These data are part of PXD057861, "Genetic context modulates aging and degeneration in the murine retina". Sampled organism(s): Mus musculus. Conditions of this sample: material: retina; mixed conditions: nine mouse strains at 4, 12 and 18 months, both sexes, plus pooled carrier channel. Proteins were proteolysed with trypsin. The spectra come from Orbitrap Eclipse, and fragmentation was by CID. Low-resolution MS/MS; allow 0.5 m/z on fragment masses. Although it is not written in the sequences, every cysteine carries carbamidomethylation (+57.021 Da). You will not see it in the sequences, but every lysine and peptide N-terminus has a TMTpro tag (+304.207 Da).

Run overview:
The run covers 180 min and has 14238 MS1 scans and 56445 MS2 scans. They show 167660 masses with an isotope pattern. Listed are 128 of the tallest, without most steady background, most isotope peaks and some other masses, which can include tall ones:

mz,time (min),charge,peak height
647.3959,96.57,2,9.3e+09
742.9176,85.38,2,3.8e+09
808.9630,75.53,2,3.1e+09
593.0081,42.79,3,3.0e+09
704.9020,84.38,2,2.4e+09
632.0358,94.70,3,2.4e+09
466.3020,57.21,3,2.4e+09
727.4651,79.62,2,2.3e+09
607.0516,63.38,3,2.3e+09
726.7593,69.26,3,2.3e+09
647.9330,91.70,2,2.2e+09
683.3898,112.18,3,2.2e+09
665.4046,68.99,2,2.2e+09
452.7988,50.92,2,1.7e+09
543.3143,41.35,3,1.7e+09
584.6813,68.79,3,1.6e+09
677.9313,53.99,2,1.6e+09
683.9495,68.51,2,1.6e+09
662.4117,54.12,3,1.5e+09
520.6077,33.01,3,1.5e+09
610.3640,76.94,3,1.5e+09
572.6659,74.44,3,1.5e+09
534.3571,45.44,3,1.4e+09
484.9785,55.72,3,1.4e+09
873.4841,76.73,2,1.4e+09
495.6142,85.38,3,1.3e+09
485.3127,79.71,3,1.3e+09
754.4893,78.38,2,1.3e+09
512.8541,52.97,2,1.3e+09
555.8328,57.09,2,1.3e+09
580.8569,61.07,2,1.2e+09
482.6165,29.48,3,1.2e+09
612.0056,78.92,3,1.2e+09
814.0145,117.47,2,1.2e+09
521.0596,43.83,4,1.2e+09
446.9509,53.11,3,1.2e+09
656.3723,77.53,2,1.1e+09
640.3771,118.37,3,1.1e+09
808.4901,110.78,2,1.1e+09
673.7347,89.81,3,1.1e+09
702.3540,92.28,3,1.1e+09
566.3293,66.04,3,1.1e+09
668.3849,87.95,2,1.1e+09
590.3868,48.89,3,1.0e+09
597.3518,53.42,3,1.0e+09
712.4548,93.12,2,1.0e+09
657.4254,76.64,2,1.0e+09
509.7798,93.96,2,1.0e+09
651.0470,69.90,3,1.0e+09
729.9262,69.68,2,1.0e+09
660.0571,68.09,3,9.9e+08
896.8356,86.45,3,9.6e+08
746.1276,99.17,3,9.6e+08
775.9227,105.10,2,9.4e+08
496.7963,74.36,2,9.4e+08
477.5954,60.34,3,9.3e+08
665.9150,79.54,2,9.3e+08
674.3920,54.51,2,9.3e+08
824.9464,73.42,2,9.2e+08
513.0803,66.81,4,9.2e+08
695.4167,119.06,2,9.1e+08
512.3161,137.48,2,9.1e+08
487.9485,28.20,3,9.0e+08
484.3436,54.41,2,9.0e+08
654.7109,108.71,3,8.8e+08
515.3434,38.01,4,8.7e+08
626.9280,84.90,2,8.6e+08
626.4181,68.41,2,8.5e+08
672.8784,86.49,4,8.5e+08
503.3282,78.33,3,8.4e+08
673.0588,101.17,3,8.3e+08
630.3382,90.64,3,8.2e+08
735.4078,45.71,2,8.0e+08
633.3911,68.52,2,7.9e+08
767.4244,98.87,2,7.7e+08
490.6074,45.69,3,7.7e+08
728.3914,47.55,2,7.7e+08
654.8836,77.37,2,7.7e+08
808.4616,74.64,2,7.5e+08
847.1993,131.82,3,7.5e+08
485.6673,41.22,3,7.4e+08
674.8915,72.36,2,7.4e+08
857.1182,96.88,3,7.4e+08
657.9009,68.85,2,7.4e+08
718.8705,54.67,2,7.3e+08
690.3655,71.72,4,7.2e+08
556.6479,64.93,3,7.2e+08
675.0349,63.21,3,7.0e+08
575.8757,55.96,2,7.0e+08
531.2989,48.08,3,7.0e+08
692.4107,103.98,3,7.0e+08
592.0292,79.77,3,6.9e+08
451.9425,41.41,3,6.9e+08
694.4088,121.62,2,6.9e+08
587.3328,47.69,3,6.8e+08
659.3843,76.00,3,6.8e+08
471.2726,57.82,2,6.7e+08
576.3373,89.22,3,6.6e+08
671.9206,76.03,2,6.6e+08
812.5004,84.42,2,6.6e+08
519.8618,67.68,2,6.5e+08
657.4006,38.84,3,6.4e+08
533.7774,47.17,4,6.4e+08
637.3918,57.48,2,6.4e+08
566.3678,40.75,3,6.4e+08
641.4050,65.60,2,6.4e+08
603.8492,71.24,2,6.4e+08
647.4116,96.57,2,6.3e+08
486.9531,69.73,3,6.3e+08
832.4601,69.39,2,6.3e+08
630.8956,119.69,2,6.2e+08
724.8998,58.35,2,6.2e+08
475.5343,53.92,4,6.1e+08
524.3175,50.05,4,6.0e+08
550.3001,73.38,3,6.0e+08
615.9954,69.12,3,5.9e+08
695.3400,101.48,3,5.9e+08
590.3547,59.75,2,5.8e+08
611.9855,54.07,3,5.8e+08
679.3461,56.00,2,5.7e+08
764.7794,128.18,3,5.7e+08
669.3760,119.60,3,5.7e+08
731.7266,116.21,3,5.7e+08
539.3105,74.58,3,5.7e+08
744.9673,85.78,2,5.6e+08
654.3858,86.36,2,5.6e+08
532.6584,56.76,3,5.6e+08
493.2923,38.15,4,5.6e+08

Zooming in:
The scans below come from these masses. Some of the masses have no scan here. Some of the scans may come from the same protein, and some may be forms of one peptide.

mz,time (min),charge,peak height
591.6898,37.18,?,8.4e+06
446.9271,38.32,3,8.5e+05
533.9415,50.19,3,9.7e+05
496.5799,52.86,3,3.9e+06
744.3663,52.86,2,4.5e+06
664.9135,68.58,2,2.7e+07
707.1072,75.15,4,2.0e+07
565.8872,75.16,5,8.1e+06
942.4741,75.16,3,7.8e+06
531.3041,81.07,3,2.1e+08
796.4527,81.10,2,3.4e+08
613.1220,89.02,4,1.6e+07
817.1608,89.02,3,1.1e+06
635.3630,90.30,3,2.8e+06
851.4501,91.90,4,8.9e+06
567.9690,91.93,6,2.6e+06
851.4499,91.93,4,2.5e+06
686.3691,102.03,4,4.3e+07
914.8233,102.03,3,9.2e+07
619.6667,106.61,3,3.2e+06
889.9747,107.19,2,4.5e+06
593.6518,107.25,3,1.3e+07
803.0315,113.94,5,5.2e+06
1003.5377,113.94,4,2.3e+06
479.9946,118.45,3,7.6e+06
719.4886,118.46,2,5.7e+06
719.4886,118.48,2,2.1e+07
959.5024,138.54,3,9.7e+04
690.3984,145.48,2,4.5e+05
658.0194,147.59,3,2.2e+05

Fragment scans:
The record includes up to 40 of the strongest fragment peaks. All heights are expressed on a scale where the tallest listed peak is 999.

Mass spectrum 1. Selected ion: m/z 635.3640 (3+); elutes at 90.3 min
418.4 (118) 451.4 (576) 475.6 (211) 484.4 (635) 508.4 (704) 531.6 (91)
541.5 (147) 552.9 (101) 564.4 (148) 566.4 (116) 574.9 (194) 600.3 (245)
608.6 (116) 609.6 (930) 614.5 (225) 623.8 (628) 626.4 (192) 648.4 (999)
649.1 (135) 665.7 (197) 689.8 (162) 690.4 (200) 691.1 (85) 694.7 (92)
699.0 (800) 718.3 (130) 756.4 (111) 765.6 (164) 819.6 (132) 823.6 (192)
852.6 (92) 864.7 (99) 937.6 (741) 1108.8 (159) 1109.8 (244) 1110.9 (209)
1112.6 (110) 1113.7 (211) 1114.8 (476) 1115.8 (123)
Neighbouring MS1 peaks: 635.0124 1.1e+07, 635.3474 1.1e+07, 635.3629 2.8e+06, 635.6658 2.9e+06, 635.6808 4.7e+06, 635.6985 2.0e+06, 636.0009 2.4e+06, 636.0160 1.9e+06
Candidate: ILYENPNFTGK
Probability correct: 0.99
Explained peaks: 418.4 -> b1 | 451.4 -> y1 | 475.6 -> y6-18(2+) | 484.4 -> y6(2+) | 508.4 -> y2 | 531.6 -> b2 | 541.5 -> y7(2+) | 574.9 -> b7(2+) | 609.6 -> y3 | 648.4 -> b8(2+) | 694.7 -> b3 | 699.0 -> b9(2+) | 823.6 -> b4 | 852.6 -> y5-18 | 937.6 -> b5

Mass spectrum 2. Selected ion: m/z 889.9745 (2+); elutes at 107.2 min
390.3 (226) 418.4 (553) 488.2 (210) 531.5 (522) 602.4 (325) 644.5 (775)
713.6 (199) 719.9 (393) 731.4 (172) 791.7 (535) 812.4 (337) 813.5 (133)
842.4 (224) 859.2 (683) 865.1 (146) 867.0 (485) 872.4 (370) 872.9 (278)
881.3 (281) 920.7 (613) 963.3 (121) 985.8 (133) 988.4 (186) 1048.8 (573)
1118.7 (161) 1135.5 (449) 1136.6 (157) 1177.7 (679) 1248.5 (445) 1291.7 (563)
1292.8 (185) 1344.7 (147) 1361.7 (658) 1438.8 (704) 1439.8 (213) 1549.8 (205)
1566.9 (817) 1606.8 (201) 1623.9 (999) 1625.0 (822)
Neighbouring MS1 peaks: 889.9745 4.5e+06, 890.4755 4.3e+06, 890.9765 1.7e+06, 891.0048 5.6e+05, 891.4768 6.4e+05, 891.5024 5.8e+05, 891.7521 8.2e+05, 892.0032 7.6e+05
Candidate: IIIFEQENFQGH
Probability correct: 0.99
Explained peaks: 390.3 -> a1 | 418.4 -> b1 | 488.2 -> y4 | 531.5 -> b2 | 602.4 -> y5 | 644.5 -> b3 | 731.4 -> y6 | 791.7 -> b4 | 842.4 -> y7-17 | 859.2 -> y7 | 881.3 -> precursor-18(2+) | 920.7 -> b5 | 988.4 -> y8 | 1048.8 -> b6 | 1135.5 -> y9 | 1136.6 -> y9 iso1 | 1177.7 -> b7 | 1248.5 -> y10 | 1291.7 -> b8 | 1292.8 -> b8 iso1 | 1344.7 -> y11-17 | 1361.7 -> y11 | 1438.8 -> b9 | 1439.8 -> b9 iso1 | 1549.8 -> b10-17 | 1566.9 -> b10 | 1606.8 -> b11-17 | 1623.9 -> b11 | 1625.0 -> b11 iso1

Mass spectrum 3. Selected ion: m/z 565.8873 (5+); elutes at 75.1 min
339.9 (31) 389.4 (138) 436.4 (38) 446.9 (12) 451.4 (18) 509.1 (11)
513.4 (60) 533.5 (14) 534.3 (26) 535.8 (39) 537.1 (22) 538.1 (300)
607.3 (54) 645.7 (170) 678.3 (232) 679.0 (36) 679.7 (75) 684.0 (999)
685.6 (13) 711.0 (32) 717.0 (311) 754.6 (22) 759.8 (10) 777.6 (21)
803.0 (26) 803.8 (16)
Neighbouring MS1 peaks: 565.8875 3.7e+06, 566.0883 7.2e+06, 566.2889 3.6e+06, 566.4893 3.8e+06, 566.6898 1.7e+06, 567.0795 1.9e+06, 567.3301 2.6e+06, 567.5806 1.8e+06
Candidate: MEIVDDDVPSFHAHGYQEK
Probability correct: 0.99
Explained peaks: 389.4 -> b4(2+) | 436.4 -> b1 | 607.3 -> y13(3+) | 645.7 -> y14(3+) | 678.3 -> b3 | 684.0 -> y15(3+) | 717.0 -> y16(3+) | 777.6 -> b4 | 803.0 -> y11(2+)

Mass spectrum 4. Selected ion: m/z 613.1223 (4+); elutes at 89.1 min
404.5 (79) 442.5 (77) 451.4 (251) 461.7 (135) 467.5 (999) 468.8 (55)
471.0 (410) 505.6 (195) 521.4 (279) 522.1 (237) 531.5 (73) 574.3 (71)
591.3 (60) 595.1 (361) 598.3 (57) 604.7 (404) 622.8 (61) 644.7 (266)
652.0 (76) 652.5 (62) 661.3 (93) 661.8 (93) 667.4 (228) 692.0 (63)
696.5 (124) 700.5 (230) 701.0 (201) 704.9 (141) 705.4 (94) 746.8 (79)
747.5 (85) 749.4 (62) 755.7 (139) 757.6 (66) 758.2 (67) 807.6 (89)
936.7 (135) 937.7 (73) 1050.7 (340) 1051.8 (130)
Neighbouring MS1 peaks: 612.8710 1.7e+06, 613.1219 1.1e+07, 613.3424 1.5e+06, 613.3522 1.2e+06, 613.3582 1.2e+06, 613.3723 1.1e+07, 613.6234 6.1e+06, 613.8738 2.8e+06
Relative to scan 1, the neutral mass is about 545.39 Da heavier. The peaks in common include scan 1's b2 and y1. Shifted by that mass, divided by the ion's charge: scan 1's y6(2+) to 757.6 (y8(2+) here).
Candidate: IILYENPNFTGKK
Probability correct: 0.99
Explained peaks: 442.5 -> y2(2+) | 451.4 -> y1 | 467.5 -> y7(3+) | 471.0 -> y3(2+) | 505.6 -> y8(3+) | 521.4 -> y4(2+) | 531.5 -> b2 | 595.1 -> y5(2+) | 644.7 -> b3 | 652.0 -> y6(2+) | 700.5 -> y7(2+) | 704.9 -> b9(2+) | 755.7 -> b10(2+) | 757.6 -> y8(2+) | 807.6 -> b4 | 936.7 -> b5 | 937.7 -> b5 iso1 | 1050.7 -> b6 | 1051.8 -> b6 iso1

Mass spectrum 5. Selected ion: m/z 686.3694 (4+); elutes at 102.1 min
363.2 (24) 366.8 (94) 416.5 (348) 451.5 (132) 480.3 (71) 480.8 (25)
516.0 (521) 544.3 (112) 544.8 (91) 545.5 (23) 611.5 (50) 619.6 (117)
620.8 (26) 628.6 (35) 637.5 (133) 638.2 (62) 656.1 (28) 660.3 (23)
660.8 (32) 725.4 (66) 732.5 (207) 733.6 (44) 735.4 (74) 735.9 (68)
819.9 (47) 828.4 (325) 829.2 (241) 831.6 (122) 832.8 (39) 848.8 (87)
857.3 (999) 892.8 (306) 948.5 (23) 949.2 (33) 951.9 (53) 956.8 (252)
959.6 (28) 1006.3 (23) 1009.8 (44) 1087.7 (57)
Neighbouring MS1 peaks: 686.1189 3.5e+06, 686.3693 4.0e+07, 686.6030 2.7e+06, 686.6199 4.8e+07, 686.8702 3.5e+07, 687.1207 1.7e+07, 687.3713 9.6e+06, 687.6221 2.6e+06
Candidate: AGSVLVQAGPWVGYEQANCK
Probability correct: 0.99
Explained peaks: 366.8 -> b5(2+) | 416.5 -> b6(2+) | 451.5 -> y1 | 516.0 -> b8(2+) | 611.5 -> y2 | 619.6 -> b4 | 620.8 -> b4 iso1 | 637.5 -> y8(2+) | 725.4 -> y3 | 732.5 -> b5 | 733.6 -> b5 iso1 | 828.4 -> y11(2+) | 831.6 -> b6 | 857.3 -> y12(2+) | 892.8 -> y13(2+) | 956.8 -> y14(2+) | 959.6 -> b7 | 1006.3 -> y15(2+) | 1009.8 -> b17(2+) | 1087.7 -> b9

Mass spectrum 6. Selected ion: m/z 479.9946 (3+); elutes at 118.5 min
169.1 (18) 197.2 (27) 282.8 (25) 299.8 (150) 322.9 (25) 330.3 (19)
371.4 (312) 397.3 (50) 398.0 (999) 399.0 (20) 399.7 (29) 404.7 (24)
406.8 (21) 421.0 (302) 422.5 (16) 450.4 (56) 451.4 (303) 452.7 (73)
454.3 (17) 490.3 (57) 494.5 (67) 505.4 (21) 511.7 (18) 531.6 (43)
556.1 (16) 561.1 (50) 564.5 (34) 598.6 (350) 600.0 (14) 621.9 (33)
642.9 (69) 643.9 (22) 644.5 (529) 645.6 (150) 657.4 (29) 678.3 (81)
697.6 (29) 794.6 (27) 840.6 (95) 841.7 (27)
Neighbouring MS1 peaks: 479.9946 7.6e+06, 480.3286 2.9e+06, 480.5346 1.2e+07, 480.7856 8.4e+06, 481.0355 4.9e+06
Candidate: ILIPVFK
Probability correct: 0.99
Explained peaks: 299.8 -> y2(2+) | 371.4 -> b4(2+) | 398.0 -> y4(2+) | 421.0 -> b5(2+) | 451.4 -> y1 | 494.5 -> b6(2+) | 598.6 -> y2 | 644.5 -> b3 | 645.6 -> b3 iso1 | 697.6 -> y3 | 794.6 -> y4 | 840.6 -> b5 | 841.7 -> b5 iso1

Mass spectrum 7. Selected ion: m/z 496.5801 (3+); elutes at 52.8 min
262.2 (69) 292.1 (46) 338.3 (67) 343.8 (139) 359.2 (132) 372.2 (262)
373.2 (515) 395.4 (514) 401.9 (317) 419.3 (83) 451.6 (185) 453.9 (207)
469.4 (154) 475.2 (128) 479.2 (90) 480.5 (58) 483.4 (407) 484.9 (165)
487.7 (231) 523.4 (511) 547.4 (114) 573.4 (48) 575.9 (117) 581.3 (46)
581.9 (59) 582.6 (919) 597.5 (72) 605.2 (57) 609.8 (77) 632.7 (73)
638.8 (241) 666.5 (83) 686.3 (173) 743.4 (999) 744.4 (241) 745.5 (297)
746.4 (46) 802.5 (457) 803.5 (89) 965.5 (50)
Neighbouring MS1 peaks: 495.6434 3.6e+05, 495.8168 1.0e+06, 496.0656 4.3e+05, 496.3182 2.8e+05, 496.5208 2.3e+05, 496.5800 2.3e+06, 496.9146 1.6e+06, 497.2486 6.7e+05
Candidate: NYYGYQGYR
Probability correct: 0.99
Explained peaks: 262.2 -> y4(2+) | 338.3 -> y2 | 343.8 -> y5(2+) | 372.2 -> y6(2+) | 373.2 -> b3(2+) | 395.4 -> y3 | 401.9 -> b4(2+) | 419.3 -> b1 | 453.9 -> y7(2+) | 483.4 -> b5(2+) | 523.4 -> y4 | 547.4 -> b6(2+) | 575.9 -> b7(2+) | 582.6 -> b2 | 686.3 -> y5 | 743.4 -> y6 | 744.4 -> y6 iso1 | 745.5 -> b3 | 746.4 -> b3 iso1 | 802.5 -> b4 | 803.5 -> b4 iso1 | 965.5 -> b5

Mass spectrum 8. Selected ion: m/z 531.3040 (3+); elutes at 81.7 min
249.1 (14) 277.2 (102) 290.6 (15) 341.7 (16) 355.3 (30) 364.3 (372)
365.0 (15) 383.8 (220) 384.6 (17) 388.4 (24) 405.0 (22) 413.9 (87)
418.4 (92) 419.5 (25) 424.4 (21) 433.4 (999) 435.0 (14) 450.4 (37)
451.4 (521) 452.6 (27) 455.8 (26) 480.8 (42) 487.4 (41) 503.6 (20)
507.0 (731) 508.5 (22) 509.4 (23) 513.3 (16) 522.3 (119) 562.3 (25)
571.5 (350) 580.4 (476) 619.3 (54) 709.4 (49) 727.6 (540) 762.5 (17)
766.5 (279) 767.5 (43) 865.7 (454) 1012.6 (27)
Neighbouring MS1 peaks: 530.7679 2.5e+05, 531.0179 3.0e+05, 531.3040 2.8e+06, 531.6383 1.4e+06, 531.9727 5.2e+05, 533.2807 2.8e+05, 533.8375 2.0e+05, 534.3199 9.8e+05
Candidate: GEQFVFEK
Probability correct: 0.99
Explained peaks: 364.3 -> y3(2+) | 383.8 -> b4(2+) | 413.9 -> y4(2+) | 424.4 -> b5-18(2+) | 433.4 -> b5(2+) or y1-18 | 451.4 -> y1 | 452.6 -> y1 iso1 | 487.4 -> y5(2+) | 507.0 -> b6(2+) | 571.5 -> b7(2+) | 580.4 -> y2 | 619.3 -> b3 | 709.4 -> y3-18 | 727.6 -> y3 | 766.5 -> b4 | 767.5 -> b4 iso1 | 865.7 -> b5 | 1012.6 -> b6

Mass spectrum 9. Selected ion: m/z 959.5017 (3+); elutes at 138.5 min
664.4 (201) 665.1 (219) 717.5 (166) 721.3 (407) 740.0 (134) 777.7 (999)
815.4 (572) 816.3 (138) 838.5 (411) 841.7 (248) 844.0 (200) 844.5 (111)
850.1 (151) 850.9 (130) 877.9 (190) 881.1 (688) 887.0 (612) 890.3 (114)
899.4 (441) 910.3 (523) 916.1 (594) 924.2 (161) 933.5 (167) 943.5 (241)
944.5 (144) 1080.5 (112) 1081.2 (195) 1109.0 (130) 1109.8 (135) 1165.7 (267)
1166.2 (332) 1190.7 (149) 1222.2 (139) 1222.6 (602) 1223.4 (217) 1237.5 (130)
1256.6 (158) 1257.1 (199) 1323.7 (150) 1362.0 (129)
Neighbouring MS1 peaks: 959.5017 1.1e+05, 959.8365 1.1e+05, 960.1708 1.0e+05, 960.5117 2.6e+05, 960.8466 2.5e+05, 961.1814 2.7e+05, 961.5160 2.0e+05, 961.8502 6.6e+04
Candidate: VTPDTDWAHLLQDHPWLLSQSL
Probability correct: 0.99
Explained peaks: 664.4 -> b9(2+) | 717.5 -> b4 | 740.0 -> b16(3+) | 777.7 -> b11(2+) or b17(3+) | 815.4 -> b18(3+) | 841.7 -> b12(2+) | 844.0 -> y14(2+) | 887.0 -> b20(3+) | 899.4 -> b13(2+) | 916.1 -> b21(3+) | 933.5 -> b6 | 943.5 -> y8 | 944.5 -> y8 iso1 | 1080.5 -> y9 or y18(2+) | 1109.0 -> b16(2+) | 1165.7 -> b17(2+) | 1190.7 -> b8 | 1222.6 -> b18(2+) | 1237.5 -> y21(2+) | 1323.7 -> y11

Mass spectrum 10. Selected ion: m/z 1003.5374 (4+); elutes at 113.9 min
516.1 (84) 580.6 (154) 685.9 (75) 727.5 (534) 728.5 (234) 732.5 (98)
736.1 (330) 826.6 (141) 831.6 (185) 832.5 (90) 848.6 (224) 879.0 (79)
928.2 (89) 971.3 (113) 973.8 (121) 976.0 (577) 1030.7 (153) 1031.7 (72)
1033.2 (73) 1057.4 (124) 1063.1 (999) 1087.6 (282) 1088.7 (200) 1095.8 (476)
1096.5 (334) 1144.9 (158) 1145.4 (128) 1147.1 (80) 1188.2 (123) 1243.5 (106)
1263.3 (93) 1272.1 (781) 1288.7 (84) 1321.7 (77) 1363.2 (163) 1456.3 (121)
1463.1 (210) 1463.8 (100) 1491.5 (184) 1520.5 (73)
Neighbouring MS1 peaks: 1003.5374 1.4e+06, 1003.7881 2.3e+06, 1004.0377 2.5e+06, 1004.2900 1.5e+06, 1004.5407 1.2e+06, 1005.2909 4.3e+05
Relative to scan 5, the neutral mass is about 1268.67 Da heavier. Shared peaks include scan 5's b5, b6, b8(2+) and b9. Moved by the same mass, divided by the ion's charge: that scan's y8(2+) to 1272.1 (y16(2+) here), y11(2+) to 1463.1 (y19(2+) here), y12(2+) to 1491.5 (y20(2+) here).
Candidate: AGSVLVQAGPWVGYEQANCKGEQFVFEK
Probability correct: 0.90
Explained peaks: 516.1 -> b8(2+) | 580.6 -> y2 | 685.9 -> b11(2+) | 727.5 -> y3 | 728.5 -> y3 iso1 | 732.5 -> b5 | 826.6 -> y4 | 831.6 -> b6 | 832.5 -> b6 iso1 | 973.8 -> y5 or b16(2+) | 976.0 -> y19(3+) | 1030.7 -> b8 | 1031.7 -> b8 iso1 | 1033.2 -> y12(2+) | 1087.6 -> b9 | 1088.7 -> b9 iso1 | 1243.5 -> y15(2+) | 1272.1 -> y16(2+) | 1363.2 -> b20(2+) | 1463.1 -> y19(2+) | 1491.5 -> y20(2+)

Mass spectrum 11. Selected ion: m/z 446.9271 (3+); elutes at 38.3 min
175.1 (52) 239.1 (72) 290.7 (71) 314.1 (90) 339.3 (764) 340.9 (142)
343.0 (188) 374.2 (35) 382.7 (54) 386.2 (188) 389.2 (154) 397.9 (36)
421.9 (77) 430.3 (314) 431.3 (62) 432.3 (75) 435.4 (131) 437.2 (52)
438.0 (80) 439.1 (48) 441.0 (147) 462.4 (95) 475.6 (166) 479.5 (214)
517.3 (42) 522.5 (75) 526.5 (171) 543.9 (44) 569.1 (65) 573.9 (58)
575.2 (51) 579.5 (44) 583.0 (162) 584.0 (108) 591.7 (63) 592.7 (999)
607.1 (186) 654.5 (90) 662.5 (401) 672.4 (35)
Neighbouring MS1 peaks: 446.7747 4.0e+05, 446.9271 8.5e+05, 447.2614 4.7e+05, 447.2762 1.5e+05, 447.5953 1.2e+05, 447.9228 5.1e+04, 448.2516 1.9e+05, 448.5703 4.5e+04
Candidate: RTDSLSSLR
Probability correct: 0.99
Explained peaks: 175.1 -> y1 | 339.3 -> b3(2+) | 382.7 -> b4(2+) | 389.2 -> y7(2+) | 430.3 -> b5-18(2+) | 441.0 -> precursor-18(3+) | 462.4 -> y4 | 526.5 -> b7(2+) | 583.0 -> b8(2+) | 662.5 -> y6

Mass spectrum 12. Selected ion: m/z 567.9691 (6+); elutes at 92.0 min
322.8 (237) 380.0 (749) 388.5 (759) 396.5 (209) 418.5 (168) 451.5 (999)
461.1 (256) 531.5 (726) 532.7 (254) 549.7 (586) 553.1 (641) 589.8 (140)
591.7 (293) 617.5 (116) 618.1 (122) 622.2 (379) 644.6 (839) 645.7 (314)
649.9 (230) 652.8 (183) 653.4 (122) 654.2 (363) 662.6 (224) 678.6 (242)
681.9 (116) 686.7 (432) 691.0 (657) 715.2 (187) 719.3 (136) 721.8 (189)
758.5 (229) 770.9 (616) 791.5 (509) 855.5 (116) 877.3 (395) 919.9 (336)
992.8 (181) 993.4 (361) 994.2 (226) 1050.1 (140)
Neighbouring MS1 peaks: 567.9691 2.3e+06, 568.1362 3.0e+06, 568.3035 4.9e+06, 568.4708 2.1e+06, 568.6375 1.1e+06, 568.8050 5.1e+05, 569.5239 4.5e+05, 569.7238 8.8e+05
Compared with scan 2, the neutral mass is about 1623.84 Da heavier. Shared peaks include that scan's b1, b2 and b3.
Candidate: IIIFEQENFQGHSHELSGPCPNLK
Probability correct: 0.90
Explained peaks: 322.8 -> b3(2+) | 388.5 -> y4(2+) | 396.5 -> b4(2+) | 418.5 -> b1 | 451.5 -> y1 | 461.1 -> b5(2+) | 531.5 -> b2 | 532.7 -> b2 iso1 | 644.6 -> b3 | 645.7 -> b3 iso1 | 662.6 -> b14(3+) | 678.6 -> y3 | 993.4 -> b14(2+)

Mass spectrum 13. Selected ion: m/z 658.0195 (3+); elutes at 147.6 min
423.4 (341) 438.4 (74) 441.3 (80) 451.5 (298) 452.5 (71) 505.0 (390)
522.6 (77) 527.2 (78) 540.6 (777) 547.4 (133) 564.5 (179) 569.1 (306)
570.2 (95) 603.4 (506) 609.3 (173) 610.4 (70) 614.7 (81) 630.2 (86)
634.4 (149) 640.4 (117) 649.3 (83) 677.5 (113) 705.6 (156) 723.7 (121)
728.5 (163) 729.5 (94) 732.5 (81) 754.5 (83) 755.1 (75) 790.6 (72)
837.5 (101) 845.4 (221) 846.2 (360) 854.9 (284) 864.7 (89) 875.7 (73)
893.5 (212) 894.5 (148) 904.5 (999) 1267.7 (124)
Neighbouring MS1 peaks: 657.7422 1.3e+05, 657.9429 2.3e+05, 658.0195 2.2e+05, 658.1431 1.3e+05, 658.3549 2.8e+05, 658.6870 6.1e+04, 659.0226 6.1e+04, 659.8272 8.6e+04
Candidate: GQELIYAGMPITEVF
Probability correct: 0.90
Explained peaks: 438.4 -> y8-18(2+) | 505.0 -> b6(2+) | 540.6 -> b7(2+) | 569.1 -> b8(2+) | 634.4 -> b9(2+) | 705.6 -> y6 | 732.5 -> b4 | 845.4 -> b5 or b13-18(2+) | 854.9 -> b13(2+) | 893.5 -> y8 | 894.5 -> y8 iso1 | 904.5 -> b14(2+) | 1267.7 -> b9

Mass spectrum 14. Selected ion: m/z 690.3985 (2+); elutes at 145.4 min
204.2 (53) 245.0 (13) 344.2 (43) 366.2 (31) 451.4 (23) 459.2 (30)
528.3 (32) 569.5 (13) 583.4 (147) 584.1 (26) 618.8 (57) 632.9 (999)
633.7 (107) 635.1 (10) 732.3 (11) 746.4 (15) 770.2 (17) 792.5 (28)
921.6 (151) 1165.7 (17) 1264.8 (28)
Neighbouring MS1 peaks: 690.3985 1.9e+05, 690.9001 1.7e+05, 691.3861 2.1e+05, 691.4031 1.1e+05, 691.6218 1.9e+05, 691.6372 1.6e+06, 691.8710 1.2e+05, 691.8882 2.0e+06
Candidate: NFLIEPFVP
Probability correct: 0.90
Explained peaks: 344.2 -> y3-18 | 459.2 -> y4 | 792.5 -> b4 | 921.6 -> b5 | 1165.7 -> b7 | 1264.8 -> b8

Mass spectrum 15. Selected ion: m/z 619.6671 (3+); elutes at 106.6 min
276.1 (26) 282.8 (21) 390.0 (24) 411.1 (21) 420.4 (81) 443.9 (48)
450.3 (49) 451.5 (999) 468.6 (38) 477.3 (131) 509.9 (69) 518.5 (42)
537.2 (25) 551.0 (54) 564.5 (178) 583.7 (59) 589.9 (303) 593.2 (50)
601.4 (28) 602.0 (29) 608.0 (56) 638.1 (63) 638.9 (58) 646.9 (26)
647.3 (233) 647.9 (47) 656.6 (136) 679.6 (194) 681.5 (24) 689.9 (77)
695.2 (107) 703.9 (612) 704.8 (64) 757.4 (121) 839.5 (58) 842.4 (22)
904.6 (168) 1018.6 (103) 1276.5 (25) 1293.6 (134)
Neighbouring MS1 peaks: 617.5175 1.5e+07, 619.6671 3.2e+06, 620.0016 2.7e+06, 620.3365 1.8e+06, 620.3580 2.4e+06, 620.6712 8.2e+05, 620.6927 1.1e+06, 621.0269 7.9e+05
Candidate: FGFTFNCDIK
Probability correct: 0.99
Explained peaks: 282.8 -> y2(2+) | 420.4 -> y4(2+) | 443.9 -> b5-18(2+) | 451.5 -> y1 | 477.3 -> y5(2+) | 509.9 -> b6(2+) | 551.0 -> y6(2+) | 564.5 -> y2 | 589.9 -> b7(2+) | 601.4 -> y7(2+) | 647.3 -> b8(2+) | 656.6 -> b3 | 679.6 -> y3 | 695.2 -> b9-18(2+) or y9-17(2+) | 757.4 -> b4 | 839.5 -> y4 | 904.6 -> b5 | 1018.6 -> b6 | 1293.6 -> b8

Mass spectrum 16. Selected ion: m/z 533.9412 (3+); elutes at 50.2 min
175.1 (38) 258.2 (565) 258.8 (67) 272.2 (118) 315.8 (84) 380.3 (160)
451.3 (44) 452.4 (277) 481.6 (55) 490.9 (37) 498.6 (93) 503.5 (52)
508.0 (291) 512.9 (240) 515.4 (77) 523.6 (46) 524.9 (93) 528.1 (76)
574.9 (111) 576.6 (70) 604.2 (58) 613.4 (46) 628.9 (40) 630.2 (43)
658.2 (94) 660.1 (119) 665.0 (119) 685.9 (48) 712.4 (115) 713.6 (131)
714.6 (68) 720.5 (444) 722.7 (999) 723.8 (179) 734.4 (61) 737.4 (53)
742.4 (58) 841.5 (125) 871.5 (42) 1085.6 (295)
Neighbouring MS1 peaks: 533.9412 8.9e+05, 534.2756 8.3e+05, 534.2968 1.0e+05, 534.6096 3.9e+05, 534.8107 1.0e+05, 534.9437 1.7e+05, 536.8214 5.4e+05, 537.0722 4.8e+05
Candidate: FPYEEDSRPR
Probability correct: 0.99
Explained peaks: 175.1 -> y1 | 258.2 -> y4(2+) | 272.2 -> y2 | 315.8 -> y5(2+) | 380.3 -> y6(2+) | 452.4 -> b1 | 515.4 -> y4 | 528.1 -> precursor-18(3+) | 574.9 -> y9(2+) | 613.4 -> y5-17 | 630.2 -> y5 | 665.0 -> b8(2+) | 712.4 -> b3 | 713.6 -> b9(2+) | 742.4 -> y6-17 | 841.5 -> b4 | 871.5 -> y7-17 | 1085.6 -> b6

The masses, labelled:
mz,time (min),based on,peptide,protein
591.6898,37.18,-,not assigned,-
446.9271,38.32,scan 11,RTDSLSSLR,Crybb2
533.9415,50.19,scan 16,FPYEEDSRPR,Rbm17
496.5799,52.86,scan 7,NYYGYQGYR,Hnrnpul2
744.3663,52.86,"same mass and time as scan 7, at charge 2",NYYGYQGYR,Hnrnpul2
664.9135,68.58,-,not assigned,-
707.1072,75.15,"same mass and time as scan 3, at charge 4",MEIVDDDVPSFHAHGYQEK,Crybb2
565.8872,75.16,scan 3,MEIVDDDVPSFHAHGYQEK,Crybb2
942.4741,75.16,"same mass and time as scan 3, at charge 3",MEIVDDDVPSFHAHGYQEK,Crybb2
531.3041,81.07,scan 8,GEQFVFEK,Crybb2
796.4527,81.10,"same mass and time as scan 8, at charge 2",GEQFVFEK,Crybb2
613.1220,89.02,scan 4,IILYENPNFTGKK,Crybb2
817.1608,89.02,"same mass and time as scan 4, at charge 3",IILYENPNFTGKK,Crybb2
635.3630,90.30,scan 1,ILYENPNFTGK,Crybb2
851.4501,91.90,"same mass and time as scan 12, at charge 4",IIIFEQENFQGHSHELSGPCPNLK,Crybb2
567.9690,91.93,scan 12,IIIFEQENFQGHSHELSGPCPNLK,Crybb2
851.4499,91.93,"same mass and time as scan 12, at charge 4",IIIFEQENFQGHSHELSGPCPNLK,Crybb2
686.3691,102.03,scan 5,AGSVLVQAGPWVGYEQANCK,Crybb2
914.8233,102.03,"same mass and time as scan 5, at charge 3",AGSVLVQAGPWVGYEQANCK,Crybb2
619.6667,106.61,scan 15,FGFTFNCDIK,RtcA
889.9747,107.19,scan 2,IIIFEQENFQGH,Crybb2
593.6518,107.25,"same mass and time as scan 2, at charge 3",IIIFEQENFQGH,Crybb2
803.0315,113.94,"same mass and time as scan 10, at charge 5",AGSVLVQAGPWVGYEQANCKGEQFVFEK,Crybb2
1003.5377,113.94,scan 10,AGSVLVQAGPWVGYEQANCKGEQFVFEK,Crybb2
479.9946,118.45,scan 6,ILIPVFK,Acly
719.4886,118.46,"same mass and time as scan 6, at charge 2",ILIPVFK,Acly
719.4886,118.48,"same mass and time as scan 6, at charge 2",ILIPVFK,Acly
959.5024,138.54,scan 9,VTPDTDWAHLLQDHPWLLSQSL,Acly
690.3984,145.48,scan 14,NFLIEPFVP,Acly
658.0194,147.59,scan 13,GQELIYAGMPITEVF,Acly

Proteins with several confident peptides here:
- Scans 1, 2, 3, 4, 5, 8, 10, 11 and 12: 9 peptides of Beta-crystallin B2 (Crybb2, P62696). These scans cover residues 19-42, 49-76, 90-98 and 109-140 of its 205 residues.
- Scans 6, 9, 13 and 14: 4 peptides of ATP-citrate synthase (Acly, Q91V92). These scans cover residues 34-55, 104-112, 538-544 and 839-853 of its 1091 residues.